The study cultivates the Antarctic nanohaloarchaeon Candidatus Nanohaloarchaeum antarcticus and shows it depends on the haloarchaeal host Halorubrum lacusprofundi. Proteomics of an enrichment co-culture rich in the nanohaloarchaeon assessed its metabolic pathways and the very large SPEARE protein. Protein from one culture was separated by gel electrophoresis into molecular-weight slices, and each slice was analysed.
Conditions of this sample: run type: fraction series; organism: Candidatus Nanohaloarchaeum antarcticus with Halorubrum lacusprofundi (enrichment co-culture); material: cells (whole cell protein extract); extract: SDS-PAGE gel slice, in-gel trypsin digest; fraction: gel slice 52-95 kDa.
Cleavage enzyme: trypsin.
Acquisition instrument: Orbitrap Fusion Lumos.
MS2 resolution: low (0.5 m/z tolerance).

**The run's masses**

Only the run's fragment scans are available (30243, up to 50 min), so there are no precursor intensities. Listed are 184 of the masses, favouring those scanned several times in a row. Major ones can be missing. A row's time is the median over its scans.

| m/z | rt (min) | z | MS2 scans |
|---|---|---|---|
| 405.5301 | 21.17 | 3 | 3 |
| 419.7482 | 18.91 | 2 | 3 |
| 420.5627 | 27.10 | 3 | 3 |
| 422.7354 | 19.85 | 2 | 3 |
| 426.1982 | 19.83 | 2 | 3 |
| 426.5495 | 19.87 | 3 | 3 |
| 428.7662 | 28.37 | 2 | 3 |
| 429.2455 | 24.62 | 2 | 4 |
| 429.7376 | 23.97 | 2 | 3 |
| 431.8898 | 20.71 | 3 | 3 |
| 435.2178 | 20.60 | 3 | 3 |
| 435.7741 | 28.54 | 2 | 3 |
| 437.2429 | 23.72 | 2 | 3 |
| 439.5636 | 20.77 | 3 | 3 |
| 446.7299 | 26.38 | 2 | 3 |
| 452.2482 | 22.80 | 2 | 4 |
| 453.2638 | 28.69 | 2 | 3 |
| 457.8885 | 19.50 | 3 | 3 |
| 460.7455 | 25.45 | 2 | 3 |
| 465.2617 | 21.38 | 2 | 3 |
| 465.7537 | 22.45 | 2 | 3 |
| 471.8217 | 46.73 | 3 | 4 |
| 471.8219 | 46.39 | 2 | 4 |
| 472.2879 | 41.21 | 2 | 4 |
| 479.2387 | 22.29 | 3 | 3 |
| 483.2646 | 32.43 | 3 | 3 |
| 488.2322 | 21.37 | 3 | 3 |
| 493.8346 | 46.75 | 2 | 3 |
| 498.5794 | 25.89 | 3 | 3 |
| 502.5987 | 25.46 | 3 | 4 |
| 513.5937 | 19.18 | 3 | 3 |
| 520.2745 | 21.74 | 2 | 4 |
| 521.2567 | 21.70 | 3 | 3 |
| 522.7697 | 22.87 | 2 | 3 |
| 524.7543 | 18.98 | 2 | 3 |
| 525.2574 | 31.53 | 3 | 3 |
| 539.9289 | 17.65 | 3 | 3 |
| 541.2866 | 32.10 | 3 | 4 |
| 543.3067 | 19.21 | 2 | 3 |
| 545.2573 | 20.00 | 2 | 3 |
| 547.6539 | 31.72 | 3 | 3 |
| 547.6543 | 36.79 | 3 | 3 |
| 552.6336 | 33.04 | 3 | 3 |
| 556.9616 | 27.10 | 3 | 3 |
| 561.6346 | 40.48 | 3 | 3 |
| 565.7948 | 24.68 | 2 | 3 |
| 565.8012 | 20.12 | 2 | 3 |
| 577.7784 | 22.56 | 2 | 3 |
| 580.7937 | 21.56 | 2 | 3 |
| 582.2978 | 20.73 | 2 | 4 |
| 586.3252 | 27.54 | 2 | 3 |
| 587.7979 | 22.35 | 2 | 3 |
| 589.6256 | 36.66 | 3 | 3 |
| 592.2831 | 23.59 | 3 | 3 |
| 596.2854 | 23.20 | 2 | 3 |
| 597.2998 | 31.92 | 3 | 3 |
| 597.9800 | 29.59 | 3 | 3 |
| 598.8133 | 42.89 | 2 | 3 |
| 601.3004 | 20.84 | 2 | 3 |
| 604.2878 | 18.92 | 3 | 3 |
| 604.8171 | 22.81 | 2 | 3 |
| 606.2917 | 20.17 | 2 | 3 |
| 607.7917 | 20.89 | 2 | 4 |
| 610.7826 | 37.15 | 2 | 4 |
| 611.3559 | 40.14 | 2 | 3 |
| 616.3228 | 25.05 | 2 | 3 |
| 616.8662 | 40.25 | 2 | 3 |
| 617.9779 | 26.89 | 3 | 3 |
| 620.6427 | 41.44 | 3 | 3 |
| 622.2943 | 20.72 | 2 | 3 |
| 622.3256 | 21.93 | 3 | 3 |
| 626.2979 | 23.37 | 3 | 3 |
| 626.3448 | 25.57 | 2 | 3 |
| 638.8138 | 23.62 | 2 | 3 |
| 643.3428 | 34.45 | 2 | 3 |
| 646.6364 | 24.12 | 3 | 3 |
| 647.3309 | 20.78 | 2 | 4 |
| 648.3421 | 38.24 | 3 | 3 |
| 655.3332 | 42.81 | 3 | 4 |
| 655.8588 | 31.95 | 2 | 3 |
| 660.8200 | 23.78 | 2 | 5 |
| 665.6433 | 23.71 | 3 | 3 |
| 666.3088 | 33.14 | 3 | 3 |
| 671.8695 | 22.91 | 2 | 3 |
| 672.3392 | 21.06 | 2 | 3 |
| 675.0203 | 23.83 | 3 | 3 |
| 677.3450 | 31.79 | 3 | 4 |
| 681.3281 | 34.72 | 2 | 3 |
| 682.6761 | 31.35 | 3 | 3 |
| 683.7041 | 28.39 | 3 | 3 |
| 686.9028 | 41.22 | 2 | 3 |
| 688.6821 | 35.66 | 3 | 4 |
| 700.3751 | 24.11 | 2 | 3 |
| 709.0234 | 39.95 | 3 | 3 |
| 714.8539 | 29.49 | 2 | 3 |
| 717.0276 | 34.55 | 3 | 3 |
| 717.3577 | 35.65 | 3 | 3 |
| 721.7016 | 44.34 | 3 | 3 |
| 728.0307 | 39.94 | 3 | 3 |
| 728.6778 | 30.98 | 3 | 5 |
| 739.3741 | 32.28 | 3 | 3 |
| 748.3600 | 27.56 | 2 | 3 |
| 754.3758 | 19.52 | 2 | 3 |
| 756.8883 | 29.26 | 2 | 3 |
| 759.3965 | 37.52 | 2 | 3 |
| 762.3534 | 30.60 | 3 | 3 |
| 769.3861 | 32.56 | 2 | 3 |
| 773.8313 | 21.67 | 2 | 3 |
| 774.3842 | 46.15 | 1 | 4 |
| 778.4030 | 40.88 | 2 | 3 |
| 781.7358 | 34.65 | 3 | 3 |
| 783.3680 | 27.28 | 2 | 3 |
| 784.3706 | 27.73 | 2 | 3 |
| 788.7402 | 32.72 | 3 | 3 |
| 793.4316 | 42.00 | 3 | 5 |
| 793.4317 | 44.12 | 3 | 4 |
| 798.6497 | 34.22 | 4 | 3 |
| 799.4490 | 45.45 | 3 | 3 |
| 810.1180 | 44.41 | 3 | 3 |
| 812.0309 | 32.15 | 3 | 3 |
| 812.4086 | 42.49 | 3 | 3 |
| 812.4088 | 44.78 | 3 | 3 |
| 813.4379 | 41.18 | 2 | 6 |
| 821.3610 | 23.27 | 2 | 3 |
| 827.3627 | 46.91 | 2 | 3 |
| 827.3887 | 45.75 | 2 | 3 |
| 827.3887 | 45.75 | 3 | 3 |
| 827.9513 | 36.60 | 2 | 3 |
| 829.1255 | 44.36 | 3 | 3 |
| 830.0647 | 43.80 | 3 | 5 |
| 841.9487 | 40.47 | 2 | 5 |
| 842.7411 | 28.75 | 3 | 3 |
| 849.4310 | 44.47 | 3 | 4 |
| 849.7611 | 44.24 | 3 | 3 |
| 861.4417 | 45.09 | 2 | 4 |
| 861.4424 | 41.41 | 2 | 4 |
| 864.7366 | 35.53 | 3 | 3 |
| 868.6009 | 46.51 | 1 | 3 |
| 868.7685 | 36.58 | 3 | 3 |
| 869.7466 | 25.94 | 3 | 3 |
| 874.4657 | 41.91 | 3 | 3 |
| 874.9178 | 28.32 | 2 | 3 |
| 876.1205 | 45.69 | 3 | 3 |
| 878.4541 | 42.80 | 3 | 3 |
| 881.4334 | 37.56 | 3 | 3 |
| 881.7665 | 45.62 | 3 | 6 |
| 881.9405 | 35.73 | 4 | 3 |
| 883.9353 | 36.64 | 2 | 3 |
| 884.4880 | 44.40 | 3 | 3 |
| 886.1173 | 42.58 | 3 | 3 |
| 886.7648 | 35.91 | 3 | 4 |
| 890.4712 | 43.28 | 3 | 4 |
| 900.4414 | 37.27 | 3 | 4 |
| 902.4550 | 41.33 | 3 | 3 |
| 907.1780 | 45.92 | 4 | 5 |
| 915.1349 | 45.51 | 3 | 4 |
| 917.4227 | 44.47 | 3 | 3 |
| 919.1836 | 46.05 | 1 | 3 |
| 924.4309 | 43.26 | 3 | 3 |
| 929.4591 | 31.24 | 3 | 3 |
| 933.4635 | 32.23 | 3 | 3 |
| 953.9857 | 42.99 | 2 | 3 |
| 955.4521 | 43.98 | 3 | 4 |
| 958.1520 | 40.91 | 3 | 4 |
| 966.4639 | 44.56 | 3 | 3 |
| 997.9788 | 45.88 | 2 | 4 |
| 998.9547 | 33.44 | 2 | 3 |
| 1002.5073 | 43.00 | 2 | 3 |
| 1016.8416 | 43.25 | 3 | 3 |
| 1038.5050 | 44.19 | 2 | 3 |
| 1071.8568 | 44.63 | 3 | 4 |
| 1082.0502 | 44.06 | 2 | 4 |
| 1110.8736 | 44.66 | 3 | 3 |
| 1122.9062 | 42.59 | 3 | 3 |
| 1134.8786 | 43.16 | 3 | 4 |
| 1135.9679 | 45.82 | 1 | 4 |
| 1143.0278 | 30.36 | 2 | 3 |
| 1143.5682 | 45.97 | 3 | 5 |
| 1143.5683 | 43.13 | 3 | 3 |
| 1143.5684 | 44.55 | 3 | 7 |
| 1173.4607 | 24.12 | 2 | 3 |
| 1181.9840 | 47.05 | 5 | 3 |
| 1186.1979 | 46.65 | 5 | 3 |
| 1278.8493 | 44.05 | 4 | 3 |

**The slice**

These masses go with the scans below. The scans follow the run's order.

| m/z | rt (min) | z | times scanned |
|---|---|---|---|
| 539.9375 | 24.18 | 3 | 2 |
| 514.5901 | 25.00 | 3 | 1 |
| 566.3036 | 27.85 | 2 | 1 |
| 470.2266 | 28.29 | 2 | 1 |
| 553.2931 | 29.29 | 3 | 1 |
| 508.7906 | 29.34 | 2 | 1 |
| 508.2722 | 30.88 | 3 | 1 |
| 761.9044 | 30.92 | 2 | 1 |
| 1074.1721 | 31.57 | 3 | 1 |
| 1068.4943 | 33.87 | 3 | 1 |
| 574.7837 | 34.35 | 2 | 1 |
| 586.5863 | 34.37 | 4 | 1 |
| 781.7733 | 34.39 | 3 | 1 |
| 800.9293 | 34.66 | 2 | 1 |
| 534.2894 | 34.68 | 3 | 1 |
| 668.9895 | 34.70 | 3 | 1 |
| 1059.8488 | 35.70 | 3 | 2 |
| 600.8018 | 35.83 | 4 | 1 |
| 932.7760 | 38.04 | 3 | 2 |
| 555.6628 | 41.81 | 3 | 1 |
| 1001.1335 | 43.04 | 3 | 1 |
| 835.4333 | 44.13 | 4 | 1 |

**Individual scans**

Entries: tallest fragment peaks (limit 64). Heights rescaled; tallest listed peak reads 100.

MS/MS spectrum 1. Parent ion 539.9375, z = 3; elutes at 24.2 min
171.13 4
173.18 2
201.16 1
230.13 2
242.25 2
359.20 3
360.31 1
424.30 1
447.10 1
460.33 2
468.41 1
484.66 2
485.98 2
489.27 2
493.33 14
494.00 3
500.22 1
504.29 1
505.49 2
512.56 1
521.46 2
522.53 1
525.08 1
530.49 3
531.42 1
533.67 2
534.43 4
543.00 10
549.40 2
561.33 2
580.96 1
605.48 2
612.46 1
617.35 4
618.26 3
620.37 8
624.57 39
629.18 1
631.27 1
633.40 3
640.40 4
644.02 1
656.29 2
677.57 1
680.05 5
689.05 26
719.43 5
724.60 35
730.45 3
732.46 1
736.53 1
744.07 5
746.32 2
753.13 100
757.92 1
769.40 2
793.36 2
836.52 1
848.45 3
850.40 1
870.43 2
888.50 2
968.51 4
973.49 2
Top hit: LGAEYVPRDQEQGR
Match probability: 99%
What each peak is: 171.13 [b2] | 242.25 [b3] | 493.33 [y8(2+)] | 543.00 [y9(2+)] | 617.35 [y5] | 624.57 [y10(2+)] | 633.40 [b6] | 680.05 [y11-18(2+)] | 689.05 [y11(2+)] | 724.60 [y12(2+)] | 730.45 [b7] | 744.07 [y13-18(2+)] | 753.13 [y13(2+)] | 888.50 [y7] | 968.51 [y8-17]

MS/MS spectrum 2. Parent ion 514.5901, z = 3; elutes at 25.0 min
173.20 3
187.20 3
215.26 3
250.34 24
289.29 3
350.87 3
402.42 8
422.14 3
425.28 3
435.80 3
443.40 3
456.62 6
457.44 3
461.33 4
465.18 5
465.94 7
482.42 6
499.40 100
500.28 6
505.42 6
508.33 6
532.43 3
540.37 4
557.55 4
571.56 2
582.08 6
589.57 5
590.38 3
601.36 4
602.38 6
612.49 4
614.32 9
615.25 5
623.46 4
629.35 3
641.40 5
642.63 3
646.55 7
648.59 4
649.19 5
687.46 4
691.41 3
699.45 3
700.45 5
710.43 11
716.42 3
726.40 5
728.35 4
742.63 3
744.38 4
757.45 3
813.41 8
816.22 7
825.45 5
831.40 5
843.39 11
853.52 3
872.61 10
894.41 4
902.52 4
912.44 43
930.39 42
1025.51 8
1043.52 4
Top hit: no confident match

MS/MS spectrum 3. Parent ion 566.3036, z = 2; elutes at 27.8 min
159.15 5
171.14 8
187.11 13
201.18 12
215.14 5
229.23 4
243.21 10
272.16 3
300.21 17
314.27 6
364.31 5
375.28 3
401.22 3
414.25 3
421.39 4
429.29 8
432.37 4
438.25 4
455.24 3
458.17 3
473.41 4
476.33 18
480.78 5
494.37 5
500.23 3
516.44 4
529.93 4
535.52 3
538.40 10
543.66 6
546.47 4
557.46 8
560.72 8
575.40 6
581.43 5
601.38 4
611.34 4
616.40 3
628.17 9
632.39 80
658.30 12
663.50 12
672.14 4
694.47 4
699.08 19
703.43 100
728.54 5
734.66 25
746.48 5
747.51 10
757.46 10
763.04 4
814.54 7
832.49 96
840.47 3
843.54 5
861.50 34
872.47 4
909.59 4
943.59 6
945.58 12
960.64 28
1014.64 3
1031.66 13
Top hit: DALEAGVTTVR
Match probability: 99%
What each peak is: 159.15 [a2] | 187.11 [b2] | 272.16 [a3] | 300.21 [b3] | 375.28 [y3] | 401.22 [a4] | 429.29 [b4] | 473.41 [y9(2+)] | 476.33 [y4] | 500.23 [b5] | 557.46 [precursor-18(2+)] | 575.40 [y5] | 632.39 [y6] | 703.43 [y7] | 757.46 [b8] | 814.54 [y8-18] | 832.49 [y8] | 840.47 [b9-18] | 945.58 [y9]

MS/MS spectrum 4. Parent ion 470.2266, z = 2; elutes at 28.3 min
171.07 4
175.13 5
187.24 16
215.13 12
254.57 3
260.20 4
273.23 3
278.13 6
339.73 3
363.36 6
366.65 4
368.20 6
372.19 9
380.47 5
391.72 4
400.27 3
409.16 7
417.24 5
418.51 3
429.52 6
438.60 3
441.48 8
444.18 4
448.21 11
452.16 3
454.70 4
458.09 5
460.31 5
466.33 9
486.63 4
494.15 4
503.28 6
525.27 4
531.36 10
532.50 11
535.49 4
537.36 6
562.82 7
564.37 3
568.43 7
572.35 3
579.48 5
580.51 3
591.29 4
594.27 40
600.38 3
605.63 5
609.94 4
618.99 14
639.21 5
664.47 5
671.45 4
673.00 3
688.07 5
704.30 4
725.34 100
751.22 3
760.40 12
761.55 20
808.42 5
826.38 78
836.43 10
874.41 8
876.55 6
Top hit: ITMGAGMMK
Match probability: 99%
What each peak is: 187.24 [a2] | 215.13 [b2] | 260.20 [y2-18] | 278.13 [y2] | 409.16 [y3] | 448.21 [y4-18] | 466.33 [y4] | 503.28 [a6] | 531.36 [b6] | 537.36 [y5] | 594.27 [y6] | 725.34 [y7] | 808.42 [y8-18] | 826.38 [y8]

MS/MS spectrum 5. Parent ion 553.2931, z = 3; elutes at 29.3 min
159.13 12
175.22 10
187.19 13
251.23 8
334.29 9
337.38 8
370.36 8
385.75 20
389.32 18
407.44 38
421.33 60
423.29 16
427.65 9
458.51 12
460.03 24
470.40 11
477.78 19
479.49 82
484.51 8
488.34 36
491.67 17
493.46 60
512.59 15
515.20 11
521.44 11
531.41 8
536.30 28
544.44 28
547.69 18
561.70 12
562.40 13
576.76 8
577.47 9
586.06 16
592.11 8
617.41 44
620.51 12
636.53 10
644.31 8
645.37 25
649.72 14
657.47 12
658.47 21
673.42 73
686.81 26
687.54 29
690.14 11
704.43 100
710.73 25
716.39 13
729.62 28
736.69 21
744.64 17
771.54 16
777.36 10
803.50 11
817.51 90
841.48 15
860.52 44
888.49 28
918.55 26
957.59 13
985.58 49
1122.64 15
Top hit: DAVHIHPALSEVVDR
Match probability: 99%
What each peak is: 159.13 [a2] | 175.22 [y1] | 187.19 [b2] | 337.38 [b6(2+)] | 385.75 [b7(2+)] | 389.32 [y3] | 421.33 [b8(2+)] | 423.29 [b4] | 477.78 [b9(2+)] | 484.51 [y9-18(2+)] | 488.34 [y4] | 491.67 [y13(3+)] | 493.46 [y9(2+)] | 521.44 [b10(2+)] | 536.30 [b5] | 547.69 [precursor-18(3+)] | 576.76 [b11-18(2+)] | 586.06 [b11(2+)] | 617.41 [y5] | 645.37 [a6] | 673.42 [b6] | 686.81 [y12(2+)] | 704.43 [y6] | 736.69 [y13(2+)] | 817.51 [y7] | 841.48 [b8] | 888.49 [y8] | 985.58 [y9] | 1122.64 [y10]

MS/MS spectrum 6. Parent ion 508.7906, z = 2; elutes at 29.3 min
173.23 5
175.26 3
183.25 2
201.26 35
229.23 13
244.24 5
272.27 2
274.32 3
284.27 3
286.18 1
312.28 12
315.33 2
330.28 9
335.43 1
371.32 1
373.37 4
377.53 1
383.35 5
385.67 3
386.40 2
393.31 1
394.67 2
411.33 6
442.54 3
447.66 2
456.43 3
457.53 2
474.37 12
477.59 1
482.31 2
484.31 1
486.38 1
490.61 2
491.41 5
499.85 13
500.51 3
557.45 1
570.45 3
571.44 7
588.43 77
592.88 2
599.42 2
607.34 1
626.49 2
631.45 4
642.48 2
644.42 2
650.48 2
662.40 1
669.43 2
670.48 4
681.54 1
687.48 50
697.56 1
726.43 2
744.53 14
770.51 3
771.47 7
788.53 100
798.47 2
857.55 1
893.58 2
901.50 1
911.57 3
Top hit: DLTVNTVVR
Match probability: 99%
What each peak is: 175.26 [y1] | 201.26 [a2] | 229.23 [b2] | 274.32 [y2] | 312.28 [b3-18] | 330.28 [b3] | 373.37 [y3] | 411.33 [b4-18] | 456.43 [y4-18] | 474.37 [y4] | 499.85 [precursor-18(2+)] | 570.45 [y5-18] | 571.44 [y5-17] | 588.43 [y5] | 670.48 [y6-17] | 687.48 [y6] | 770.51 [y7-18] | 771.47 [y7-17] | 788.53 [y7]

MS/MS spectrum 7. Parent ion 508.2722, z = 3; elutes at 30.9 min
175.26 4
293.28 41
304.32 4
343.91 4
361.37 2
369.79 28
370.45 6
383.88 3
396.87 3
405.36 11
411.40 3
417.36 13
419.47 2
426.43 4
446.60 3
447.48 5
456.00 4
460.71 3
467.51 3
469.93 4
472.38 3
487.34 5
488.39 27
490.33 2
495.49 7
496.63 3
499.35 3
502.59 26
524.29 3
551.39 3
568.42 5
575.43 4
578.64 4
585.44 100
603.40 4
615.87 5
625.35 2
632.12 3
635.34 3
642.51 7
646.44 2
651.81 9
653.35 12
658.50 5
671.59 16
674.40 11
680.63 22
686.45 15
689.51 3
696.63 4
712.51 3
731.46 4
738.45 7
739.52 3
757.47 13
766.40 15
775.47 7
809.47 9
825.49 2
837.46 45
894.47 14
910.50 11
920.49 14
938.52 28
Top hit: YGFREIATPALER
Match probability: 99%
What each peak is: 175.26 [y1] | 293.28 [y5(2+)] | 304.32 [y2] | 343.91 [y6(2+)] | 383.88 [b6(2+)] | 417.36 [y3] | 469.93 [b8(2+)] | 488.39 [y4] | 502.59 [precursor-18(3+)] | 524.29 [b4] | 585.44 [y5] | 635.34 [b5-18] | 651.81 [y11(2+)] | 653.35 [b5] | 671.59 [y12-18(2+)] | 680.63 [y12(2+)] | 686.45 [y6] | 757.47 [y7] | 766.40 [b6] | 837.46 [b7] | 920.49 [b8-18] | 938.52 [b8]

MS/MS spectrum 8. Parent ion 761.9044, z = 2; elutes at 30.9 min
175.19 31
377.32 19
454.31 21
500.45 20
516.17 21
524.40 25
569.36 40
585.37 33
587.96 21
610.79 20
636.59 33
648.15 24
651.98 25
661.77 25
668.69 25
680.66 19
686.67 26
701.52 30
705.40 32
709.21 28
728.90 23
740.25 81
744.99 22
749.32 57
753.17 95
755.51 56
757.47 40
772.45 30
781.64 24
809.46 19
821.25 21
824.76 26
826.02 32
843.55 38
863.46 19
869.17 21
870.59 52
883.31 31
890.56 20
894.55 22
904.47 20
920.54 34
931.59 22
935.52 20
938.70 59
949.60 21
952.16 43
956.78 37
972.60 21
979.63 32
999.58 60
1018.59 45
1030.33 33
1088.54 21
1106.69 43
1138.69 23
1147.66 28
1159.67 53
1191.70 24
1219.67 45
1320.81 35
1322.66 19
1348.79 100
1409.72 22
The same neutral mass as scan 7, in a different charge state and at about the same time. Shared peaks include that scan's b4, y1, y5, y7, y11(2+) and y12(2+).
Top hit: YGFREIATPALER
Match probability: 99%
What each peak is: 175.19 [y1] | 500.45 [y9(2+)] | 524.40 [b4] | 585.37 [y5] | 651.98 [y11(2+)] | 680.66 [y12(2+)] | 753.17 [precursor-18(2+)] | 757.47 [y7] | 809.46 [a7] | 870.59 [y8] | 920.54 [b8-18] | 999.58 [y9] | 1018.59 [b9-17] | 1088.54 [b10-18] | 1106.69 [b10] | 1138.69 [y10-17] | 1191.70 [a11] | 1219.67 [b11] | 1348.79 [b12]

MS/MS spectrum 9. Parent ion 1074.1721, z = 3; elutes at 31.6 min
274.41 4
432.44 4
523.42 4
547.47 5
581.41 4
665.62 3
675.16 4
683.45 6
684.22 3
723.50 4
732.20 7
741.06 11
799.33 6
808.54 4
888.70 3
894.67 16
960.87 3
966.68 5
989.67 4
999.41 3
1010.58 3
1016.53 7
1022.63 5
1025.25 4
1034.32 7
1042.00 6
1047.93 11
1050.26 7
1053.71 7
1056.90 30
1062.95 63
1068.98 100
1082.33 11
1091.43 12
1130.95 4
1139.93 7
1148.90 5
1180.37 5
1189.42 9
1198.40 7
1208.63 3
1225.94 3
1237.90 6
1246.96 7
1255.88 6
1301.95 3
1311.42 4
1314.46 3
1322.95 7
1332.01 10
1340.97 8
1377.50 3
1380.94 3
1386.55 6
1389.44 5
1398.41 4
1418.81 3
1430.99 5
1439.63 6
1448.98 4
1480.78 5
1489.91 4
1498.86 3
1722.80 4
Top hit: QPVTDGLDVDNAGIETDDRGFIETDDRTR
Match probability: 90%
What each peak is: 432.44 [y3] | 547.47 [y4] | 741.06 [y12(2+)] | 1068.98 [precursor-17(3+)] | 1082.33 [y19-18(2+) or y19-17(2+)] | 1091.43 [y19(2+)] | 1189.42 [y21-18(2+) or y21-17(2+)] | 1208.63 [b12-17] | 1332.01 [y24-18(2+) or y24-17(2+)] | 1340.97 [y24(2+)] | 1398.41 [y25(2+)] | 1480.78 [y12] | 1722.80 [b17-18]

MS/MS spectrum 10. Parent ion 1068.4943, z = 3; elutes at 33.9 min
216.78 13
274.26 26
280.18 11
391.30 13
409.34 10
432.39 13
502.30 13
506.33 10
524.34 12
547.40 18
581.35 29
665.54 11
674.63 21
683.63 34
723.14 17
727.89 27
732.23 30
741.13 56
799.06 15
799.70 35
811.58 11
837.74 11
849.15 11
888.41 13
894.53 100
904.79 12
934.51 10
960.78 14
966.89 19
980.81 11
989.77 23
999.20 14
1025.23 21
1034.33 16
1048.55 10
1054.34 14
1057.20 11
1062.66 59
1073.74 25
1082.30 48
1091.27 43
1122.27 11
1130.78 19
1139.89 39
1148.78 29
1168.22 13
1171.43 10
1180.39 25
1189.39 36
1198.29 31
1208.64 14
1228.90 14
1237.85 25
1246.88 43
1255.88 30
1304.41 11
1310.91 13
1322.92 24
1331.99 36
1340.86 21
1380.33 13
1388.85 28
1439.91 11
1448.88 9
Compared with scan 9, this peptide measures about 17.03 Da lighter. Shared peaks include that scan's y3, y4, y12(2+), y19(2+) and y24(2+).
Top hit: (-17.03)-QPVTDGLDVDNAGIETDDRGFIETDDRTR
Match probability: 99%
What each peak is: 216.78 [y3(2+)] | 274.26 [y4(2+)] | 280.18 [a3] | 409.34 [b4] | 432.39 [y3] | 524.34 [b5] | 547.40 [y4] | 581.35 [b6] | 683.63 [y11(2+)] | 727.89 [y19(3+)] | 741.13 [y12(2+)] | 837.74 [y22(3+)] | 849.15 [y14(2+)] | 894.53 [y24(3+)] | 1034.33 [y18(2+)] | 1062.66 [precursor-18(3+)] | 1091.27 [y19(2+)] | 1148.78 [y20(2+)] | 1198.29 [y21(2+)] | 1208.64 [b12] | 1255.88 [y22(2+)] | 1340.86 [y24(2+)] | 1448.88 [y26(2+)]

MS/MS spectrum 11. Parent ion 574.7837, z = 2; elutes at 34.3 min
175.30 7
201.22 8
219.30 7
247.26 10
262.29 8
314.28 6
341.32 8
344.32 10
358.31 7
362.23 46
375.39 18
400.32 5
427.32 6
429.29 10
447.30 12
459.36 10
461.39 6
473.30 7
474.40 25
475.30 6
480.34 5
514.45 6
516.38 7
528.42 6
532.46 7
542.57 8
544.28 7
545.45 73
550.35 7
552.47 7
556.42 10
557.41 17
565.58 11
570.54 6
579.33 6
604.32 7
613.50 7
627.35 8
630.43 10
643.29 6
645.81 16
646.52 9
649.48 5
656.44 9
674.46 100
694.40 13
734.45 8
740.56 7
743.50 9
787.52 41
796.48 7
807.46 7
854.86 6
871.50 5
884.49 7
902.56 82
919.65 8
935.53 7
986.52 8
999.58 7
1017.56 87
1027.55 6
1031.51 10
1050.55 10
Top hit: MDDLEAVLSR
Match probability: 99%
What each peak is: 175.30 [y1] | 219.30 [a2] | 247.26 [b2] | 262.29 [y2] | 344.32 [b3-18] | 358.31 [y3-17] | 362.23 [b3] | 375.39 [y3] | 447.30 [a4] | 474.40 [y4] | 475.30 [b4] | 528.42 [y5-17] | 545.45 [y5] | 604.32 [b5] | 656.44 [y6-18] | 674.46 [y6] | 787.52 [y7] | 884.49 [y8-18] | 902.56 [y8] | 999.58 [y9-18] | 1017.56 [y9]

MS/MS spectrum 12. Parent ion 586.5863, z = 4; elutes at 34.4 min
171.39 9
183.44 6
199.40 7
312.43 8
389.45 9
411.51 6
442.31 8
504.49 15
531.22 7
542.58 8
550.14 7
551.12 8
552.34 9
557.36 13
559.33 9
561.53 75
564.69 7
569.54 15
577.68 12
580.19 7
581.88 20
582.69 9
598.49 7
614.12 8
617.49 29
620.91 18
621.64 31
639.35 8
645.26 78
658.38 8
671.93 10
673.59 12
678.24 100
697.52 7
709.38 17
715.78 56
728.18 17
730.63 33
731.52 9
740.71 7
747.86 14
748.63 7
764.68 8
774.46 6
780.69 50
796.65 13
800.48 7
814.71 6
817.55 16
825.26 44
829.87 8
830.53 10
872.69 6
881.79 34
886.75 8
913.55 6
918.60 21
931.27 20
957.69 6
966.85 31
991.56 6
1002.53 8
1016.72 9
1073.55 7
Top hit: TPIVAVLGHVDHGKTSLLDTIR picked at isotope +1
Match probability: 99%
What each peak is: 312.43 [b3] | 389.45 [y3] | 411.51 [b4] | 504.49 [y4] | 617.49 [y5] | 715.78 [y20(3+)] | 728.18 [y13(2+)] | 730.63 [y6] | 731.52 [y6 13C] | 747.86 [y21(3+)] | 796.65 [y14(2+)] | 800.48 [y7-17] | 817.55 [y7] | 825.26 [y15(2+)] | 872.69 [y16-18(2+)] | 881.79 [y16(2+)] | 918.60 [y8] | 931.27 [y17(2+)] | 957.69 [y18-18(2+)] | 966.85 [y18(2+)]

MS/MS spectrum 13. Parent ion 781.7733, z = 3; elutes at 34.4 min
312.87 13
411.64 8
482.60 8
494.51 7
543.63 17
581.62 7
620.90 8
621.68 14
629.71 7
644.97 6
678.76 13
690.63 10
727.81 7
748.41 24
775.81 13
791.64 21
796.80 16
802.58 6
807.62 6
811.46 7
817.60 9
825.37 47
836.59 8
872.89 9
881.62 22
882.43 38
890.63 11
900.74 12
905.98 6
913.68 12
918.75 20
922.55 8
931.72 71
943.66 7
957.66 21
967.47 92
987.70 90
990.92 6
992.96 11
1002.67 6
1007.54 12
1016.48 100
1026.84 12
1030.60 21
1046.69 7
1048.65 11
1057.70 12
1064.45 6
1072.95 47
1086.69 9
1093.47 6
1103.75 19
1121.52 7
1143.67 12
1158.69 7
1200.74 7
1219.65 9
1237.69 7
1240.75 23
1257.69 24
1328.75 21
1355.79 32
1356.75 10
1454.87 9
Top hit: TPIVAVLGHVDHGKTSLLDTIR picked at isotope +1
Match probability: 90%
What each peak is: 494.51 [b10(2+)] | 581.62 [b6] | 644.97 [y18(3+)] | 678.76 [y12(2+)] | 775.81 [precursor-18(3+)] | 796.80 [y14(2+)] | 817.60 [y7] | 825.37 [y15(2+)] | 881.62 [y16(2+)] | 918.75 [y8] | 957.66 [y18-18(2+)] | 987.70 [b10] | 1016.48 [y19(2+)] | 1046.69 [y9] | 1072.95 [y20(2+)] | 1086.69 [y10-17] | 1103.75 [y10] | 1121.52 [y21(2+)] | 1240.75 [y11] | 1355.79 [y12] | 1356.75 [y12 13C] | 1454.87 [y13]

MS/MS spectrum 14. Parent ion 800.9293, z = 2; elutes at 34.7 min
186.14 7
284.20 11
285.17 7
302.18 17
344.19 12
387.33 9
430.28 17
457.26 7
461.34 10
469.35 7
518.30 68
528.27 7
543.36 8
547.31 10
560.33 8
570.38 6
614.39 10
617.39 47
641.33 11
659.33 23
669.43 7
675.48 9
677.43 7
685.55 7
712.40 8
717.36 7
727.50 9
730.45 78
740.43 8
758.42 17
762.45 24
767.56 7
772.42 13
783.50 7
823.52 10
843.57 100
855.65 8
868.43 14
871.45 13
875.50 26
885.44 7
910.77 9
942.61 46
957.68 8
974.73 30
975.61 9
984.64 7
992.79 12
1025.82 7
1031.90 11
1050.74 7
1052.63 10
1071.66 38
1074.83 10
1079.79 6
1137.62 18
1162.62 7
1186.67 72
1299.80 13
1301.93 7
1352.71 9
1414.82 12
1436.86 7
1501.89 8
Top hit: VSDIDEVILVGGQTR
Match probability: 99%
What each peak is: 284.20 [b3-18] | 302.18 [b3] | 387.33 [a4 or y3-17] | 461.34 [y4] | 518.30 [y5] | 617.39 [y6] | 641.33 [b6-18] | 659.33 [b6] | 712.40 [y7-18] | 730.45 [y7] | 740.43 [b7-18] | 758.42 [b7] | 843.57 [y8] | 871.45 [b8] | 942.61 [y9] | 984.64 [b9] | 1071.66 [y10] | 1186.67 [y11] | 1299.80 [y12] | 1414.82 [y13] | 1501.89 [y14]

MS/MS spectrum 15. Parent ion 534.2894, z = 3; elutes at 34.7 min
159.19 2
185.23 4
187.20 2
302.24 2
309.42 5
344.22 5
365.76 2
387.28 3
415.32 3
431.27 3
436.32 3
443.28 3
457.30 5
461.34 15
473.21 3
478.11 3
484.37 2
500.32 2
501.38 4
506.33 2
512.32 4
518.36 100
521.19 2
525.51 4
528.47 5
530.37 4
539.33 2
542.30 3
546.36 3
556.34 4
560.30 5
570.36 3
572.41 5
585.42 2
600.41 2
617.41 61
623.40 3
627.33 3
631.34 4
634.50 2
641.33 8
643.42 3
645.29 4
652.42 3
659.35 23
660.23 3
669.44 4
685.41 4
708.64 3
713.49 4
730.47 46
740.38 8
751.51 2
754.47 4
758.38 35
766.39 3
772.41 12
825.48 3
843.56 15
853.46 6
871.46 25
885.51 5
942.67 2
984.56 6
The same neutral mass as scan 14, at another charge and at about the same time. The peaks in common include scan 14's b8, b9, y4, y5, y6, y7, y8 and y9.
Top hit: VSDIDEVILVGGQTR
Match probability: 99%
What each peak is: 159.19 [a2] | 187.20 [b2] | 302.24 [b3] | 365.76 [y7(2+)] | 415.32 [b4] | 436.32 [b8(2+)] | 443.28 [y4-18] | 461.34 [y4] | 500.32 [y5-18] | 512.32 [b5-18] | 518.36 [y5] | 530.37 [b5] | 617.41 [y6] | 659.35 [b6] | 660.23 [b6 13C] | 730.47 [y7] | 740.38 [b7-18] | 751.51 [y14(2+)] | 758.38 [b7] | 843.56 [y8] | 853.46 [b8-18] | 871.46 [b8] | 942.67 [y9] | 984.56 [b9]

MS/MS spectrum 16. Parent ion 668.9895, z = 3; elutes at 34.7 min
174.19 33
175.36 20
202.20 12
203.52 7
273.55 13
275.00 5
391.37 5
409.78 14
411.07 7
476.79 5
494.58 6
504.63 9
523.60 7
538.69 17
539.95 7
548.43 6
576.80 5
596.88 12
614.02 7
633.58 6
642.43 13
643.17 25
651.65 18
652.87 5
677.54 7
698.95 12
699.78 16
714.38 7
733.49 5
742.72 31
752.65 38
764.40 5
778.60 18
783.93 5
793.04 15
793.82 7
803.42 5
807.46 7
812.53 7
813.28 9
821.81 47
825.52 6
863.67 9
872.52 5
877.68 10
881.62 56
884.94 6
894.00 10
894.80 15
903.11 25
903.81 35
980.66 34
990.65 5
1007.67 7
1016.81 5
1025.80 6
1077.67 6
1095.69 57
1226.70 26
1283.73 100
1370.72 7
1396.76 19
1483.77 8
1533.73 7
Top hit: SLYGTSLGMDVETLEHPR
Match probability: 90%
What each peak is: 391.37 [y3-18] | 409.78 [y10(3+)] | 614.02 [y10(2+)] | 642.43 [y11(2+)] | 651.65 [y5] | 698.95 [y12(2+)] | 733.49 [y13-18(2+)] | 742.72 [y13(2+)] | 752.65 [y6] | 793.04 [y14(2+)] | 812.53 [y15-18(2+)] | 821.81 [y15(2+)] | 863.67 [y7-18] | 881.62 [y7] | 894.00 [y16-18(2+)] | 903.11 [y16(2+)] | 980.66 [y8] | 1007.67 [b10-18] | 1025.80 [b10] | 1077.67 [y9-18] | 1095.69 [y9] | 1226.70 [y10] | 1283.73 [y11] | 1396.76 [y12] | 1483.77 [y13]

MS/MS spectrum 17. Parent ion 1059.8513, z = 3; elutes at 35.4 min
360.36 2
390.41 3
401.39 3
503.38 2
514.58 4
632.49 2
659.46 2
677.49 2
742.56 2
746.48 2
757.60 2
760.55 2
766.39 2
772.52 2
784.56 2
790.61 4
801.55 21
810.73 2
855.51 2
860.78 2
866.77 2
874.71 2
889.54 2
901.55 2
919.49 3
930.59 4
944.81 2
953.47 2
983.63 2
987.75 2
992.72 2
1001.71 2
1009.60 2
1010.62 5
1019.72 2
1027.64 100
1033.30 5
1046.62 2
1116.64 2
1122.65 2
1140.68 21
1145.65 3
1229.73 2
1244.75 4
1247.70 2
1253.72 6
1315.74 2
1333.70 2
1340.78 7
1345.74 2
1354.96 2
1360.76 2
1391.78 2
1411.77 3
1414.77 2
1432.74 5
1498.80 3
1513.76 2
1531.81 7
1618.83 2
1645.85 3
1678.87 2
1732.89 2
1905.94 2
Top hit: GETPYEIENGDKVVFSASIIPEPTNEGQR picked at isotope +1
Match probability: 99%
What each peak is: 401.39 [y7(2+)] | 514.58 [y9(2+)] | 659.46 [b6-18] | 772.52 [b7-18] | 801.55 [y7] | 901.55 [b8-18] | 919.49 [b8] | 930.59 [y8] | 1027.64 [y9] | 1140.68 [y10] | 1253.72 [y11] | 1333.70 [b12] | 1340.78 [y12] | 1411.77 [y13] | 1432.74 [b13] | 1498.80 [y14] | 1531.81 [b14] | 1645.85 [y15] | 1678.87 [b15]

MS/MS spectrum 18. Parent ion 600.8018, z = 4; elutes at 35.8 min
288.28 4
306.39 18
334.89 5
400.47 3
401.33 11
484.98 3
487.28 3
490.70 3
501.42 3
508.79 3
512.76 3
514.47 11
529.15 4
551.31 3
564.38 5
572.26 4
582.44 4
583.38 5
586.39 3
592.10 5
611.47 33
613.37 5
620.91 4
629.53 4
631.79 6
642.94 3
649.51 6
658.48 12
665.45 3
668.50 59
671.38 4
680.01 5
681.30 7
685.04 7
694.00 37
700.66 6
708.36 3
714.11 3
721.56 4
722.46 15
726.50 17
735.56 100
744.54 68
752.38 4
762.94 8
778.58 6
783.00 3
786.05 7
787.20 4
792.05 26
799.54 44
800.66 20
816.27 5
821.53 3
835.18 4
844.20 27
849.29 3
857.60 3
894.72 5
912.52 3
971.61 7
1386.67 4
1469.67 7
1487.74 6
Top hit: EDFHMRPEESGATLMGPLLIR picked at isotope +1
Match probability: 99%
What each peak is: 288.28 [y2] | 306.39 [y5(2+)] | 334.89 [y6(2+)] | 401.33 [y3] | 514.47 [y4] | 529.15 [b4] | 586.39 [b9(2+)] | 611.47 [y5] | 658.48 [b11(2+)] | 668.50 [y6] | 694.00 [b12(2+)] | 735.56 [b13-18(2+) or y14-17(2+)] | 792.05 [b14-18(2+)] | 799.54 [y7] | 800.66 [y7 13C] | 816.27 [b6] | 1386.67 [b12] | 1469.67 [b13-18] | 1487.74 [b13]

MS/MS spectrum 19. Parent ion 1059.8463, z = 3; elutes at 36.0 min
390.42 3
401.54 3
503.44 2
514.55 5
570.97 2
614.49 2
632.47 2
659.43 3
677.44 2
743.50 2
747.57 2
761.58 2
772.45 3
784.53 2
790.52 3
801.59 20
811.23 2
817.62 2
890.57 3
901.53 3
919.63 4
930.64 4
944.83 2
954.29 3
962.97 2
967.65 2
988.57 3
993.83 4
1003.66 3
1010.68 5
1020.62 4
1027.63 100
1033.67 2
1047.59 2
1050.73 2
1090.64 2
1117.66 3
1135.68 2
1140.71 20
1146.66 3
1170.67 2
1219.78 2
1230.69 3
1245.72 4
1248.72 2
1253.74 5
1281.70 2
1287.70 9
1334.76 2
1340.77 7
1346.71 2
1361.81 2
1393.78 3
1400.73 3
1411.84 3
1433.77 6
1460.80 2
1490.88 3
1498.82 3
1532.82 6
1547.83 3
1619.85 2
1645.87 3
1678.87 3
Top hit: GETPYEIEN(+0.98)GDKVVFSASIIPEPTNEGQR
Match probability: 55%
What each peak is: 570.97 [y10(2+)] | 659.43 [b6-18] | 677.44 [b6] | 772.45 [b7-18] | 784.53 [y7-17] | 790.52 [b7] | 801.59 [y7] | 901.53 [b8-18] | 930.64 [y8] | 1027.63 [y9] | 1140.71 [y10] | 1253.74 [y11] | 1287.70 [b24(2+)] | 1334.76 [b12] | 1340.77 [y12] | 1393.78 [y13-18] | 1411.84 [y13] | 1433.77 [b13] | 1498.82 [y14] | 1532.82 [b14] | 1645.87 [y15]

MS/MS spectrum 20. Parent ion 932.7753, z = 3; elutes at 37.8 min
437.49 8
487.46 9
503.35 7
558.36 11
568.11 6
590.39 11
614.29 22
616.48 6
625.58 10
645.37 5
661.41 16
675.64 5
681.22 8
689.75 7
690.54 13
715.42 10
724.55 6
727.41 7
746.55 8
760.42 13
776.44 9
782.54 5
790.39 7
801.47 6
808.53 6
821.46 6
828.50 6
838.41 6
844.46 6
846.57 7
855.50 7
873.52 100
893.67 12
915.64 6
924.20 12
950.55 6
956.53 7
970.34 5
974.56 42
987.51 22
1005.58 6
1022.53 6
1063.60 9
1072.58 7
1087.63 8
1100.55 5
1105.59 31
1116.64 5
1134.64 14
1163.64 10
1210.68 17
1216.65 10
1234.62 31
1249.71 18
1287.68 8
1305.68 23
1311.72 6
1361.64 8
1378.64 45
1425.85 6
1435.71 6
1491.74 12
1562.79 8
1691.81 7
Top hit: KMNLASDINFDELAEMTPDASGADIK
Match probability: 99%
What each peak is: 437.49 [b8(2+) or y9(2+)] | 487.46 [b4] | 503.35 [y5] | 558.36 [b5] | 590.39 [y6] | 625.58 [b11(2+)] | 645.37 [b6] | 661.41 [y7] | 746.55 [b13(2+)] | 760.42 [b7] | 776.44 [y8] | 846.57 [b15(2+)] | 873.52 [y9 or b8] | 956.53 [y10-18] | 974.56 [y10] | 987.51 [b9] | 1087.63 [y11-18] | 1105.59 [y11] | 1116.64 [b10-18] | 1134.64 [b10] | 1216.65 [y12-18] | 1234.62 [y12] | 1249.71 [b11] | 1287.68 [y13-18] | 1305.68 [y13] | 1361.64 [b12-17] | 1378.64 [b12] | 1491.74 [b13] | 1562.79 [b14] | 1691.81 [b15]

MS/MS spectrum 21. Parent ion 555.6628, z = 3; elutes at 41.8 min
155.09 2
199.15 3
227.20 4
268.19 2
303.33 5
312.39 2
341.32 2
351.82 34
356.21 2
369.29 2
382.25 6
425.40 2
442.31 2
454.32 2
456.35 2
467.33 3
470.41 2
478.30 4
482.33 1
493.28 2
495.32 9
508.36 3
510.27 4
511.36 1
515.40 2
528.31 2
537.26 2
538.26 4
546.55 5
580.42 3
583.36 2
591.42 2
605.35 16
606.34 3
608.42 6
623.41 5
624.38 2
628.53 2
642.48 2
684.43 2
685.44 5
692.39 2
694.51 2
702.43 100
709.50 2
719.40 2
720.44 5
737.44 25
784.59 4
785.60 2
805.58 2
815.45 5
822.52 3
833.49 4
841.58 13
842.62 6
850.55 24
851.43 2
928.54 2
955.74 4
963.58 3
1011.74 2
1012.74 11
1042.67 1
Top hit: LLEPGINLIPPFVSR
Match probability: 99%
What each peak is: 199.15 [a2] | 227.20 [b2] | 351.82 [y6(2+)] | 356.21 [b3] | 369.29 [b7(2+)] | 508.36 [y4] | 510.27 [b5] | 511.36 [b5 13C] | 605.35 [y5] | 606.34 [y5 13C] | 623.41 [b6] | 624.38 [b6 13C] | 685.44 [y6-17] | 702.43 [y6] | 737.44 [b7] | 815.45 [y7] | 833.49 [b8-17] | 850.55 [b8] | 851.43 [b8 13C] | 928.54 [y8] | 963.58 [b9]

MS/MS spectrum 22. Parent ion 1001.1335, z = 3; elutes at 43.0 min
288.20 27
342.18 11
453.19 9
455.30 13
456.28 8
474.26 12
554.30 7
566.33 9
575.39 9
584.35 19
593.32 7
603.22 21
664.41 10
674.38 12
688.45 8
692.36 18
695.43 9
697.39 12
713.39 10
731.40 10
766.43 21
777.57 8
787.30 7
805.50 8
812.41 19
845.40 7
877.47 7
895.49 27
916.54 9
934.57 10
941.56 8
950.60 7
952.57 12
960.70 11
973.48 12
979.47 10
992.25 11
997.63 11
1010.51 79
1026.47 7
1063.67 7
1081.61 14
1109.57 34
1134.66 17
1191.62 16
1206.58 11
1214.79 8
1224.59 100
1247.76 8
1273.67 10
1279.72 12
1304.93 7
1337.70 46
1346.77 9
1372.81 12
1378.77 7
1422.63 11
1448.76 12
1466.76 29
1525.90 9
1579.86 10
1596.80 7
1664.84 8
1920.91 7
Top hit: GVYSEGVLFEPDELEIDVDEYEADIR
Match probability: 99%
What each peak is: 288.20 [y2] | 474.26 [y4] | 575.39 [b6-18] | 593.32 [b6] | 603.22 [y5] | 664.41 [a7] | 674.38 [b7-18] | 692.36 [b7] | 766.43 [y6] | 777.57 [a8] | 805.50 [b8] | 877.47 [y7-18] | 895.49 [y7] | 934.57 [b9-18] | 952.57 [b9] | 1010.51 [y8] | 1063.67 [b10-18] | 1081.61 [b10] | 1109.57 [y9] | 1206.58 [y10-18] | 1224.59 [y10] | 1337.70 [y11] | 1422.63 [b13] | 1448.76 [y12-18] | 1466.76 [y12] | 1579.86 [y13] | 1664.84 [b15] | 1920.91 [y16]

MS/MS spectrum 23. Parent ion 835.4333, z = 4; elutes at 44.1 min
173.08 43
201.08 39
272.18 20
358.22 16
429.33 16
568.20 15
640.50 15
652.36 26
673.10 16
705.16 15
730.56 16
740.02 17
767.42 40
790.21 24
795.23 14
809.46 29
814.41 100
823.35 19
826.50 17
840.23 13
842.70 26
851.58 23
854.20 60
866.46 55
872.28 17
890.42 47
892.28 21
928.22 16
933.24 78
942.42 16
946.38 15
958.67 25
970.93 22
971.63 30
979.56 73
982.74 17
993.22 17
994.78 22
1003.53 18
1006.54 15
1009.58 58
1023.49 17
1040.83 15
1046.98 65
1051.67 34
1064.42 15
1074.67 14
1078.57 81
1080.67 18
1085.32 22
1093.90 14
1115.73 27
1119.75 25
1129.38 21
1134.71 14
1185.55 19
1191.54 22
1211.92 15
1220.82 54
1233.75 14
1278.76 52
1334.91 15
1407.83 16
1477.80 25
Top hit: TVLDLELDPIEHVSDLAAESIVLVDHNEPR
Match probability: 99%
What each peak is: 173.08 [a2] | 201.08 [b2] | 272.18 [y2] | 429.33 [b4] | 652.36 [y5] | 740.02 [y13(2+)] | 767.42 [y6] | 814.41 [y22(3+)] | 866.46 [y7] | 890.42 [y24(3+)] | 933.24 [y17(2+)] | 942.42 [b26(3+)] | 970.93 [y26(3+)] | 979.56 [y8] | 982.74 [y18(2+)] | 1009.58 [y27(3+)] | 1023.49 [b28(3+)] | 1046.98 [y28(3+)] | 1074.67 [b20(2+)] | 1078.57 [y9] | 1115.73 [y20(2+)] | 1220.82 [y22(2+)] | 1278.76 [y11] | 1334.91 [y24(2+)] | 1407.83 [y12]

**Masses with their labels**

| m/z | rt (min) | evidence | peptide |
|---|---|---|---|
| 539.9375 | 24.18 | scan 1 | LGAEYVPRDQEQGR |
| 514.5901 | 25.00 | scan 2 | unlabelled |
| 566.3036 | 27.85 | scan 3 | DALEAGVTTVR |
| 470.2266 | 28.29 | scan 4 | ITMGAGMMK |
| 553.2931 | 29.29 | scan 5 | DAVHIHPALSEVVDR |
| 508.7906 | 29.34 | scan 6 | DLTVNTVVR |
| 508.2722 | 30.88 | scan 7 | YGFREIATPALER |
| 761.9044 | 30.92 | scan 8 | YGFREIATPALER |
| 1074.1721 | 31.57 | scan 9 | QPVTDGLDVDNAGIETDDRGFIETDDRTR |
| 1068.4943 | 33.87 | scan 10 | (-17.03)-QPVTDGLDVDNAGIETDDRGFIETDDRTR |
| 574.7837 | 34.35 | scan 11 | MDDLEAVLSR |
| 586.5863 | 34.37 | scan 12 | TPIVAVLGHVDHGKTSLLDTIR picked at isotope +1 |
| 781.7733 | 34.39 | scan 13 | TPIVAVLGHVDHGKTSLLDTIR picked at isotope +1 |
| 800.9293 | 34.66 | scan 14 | VSDIDEVILVGGQTR |
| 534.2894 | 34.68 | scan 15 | VSDIDEVILVGGQTR |
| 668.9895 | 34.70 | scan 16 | SLYGTSLGMDVETLEHPR |
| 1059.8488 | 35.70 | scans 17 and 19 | GETPYEIENGDKVVFSASIIPEPTNEGQR picked at isotope +1 |
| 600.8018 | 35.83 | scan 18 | EDFHMRPEESGATLMGPLLIR picked at isotope +1 |
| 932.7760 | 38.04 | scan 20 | KMNLASDINFDELAEMTPDASGADIK |
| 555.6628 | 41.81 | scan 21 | LLEPGINLIPPFVSR |
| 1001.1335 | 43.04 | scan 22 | GVYSEGVLFEPDELEIDVDEYEADIR |
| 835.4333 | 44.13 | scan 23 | TVLDLELDPIEHVSDLAAESIVLVDHNEPR |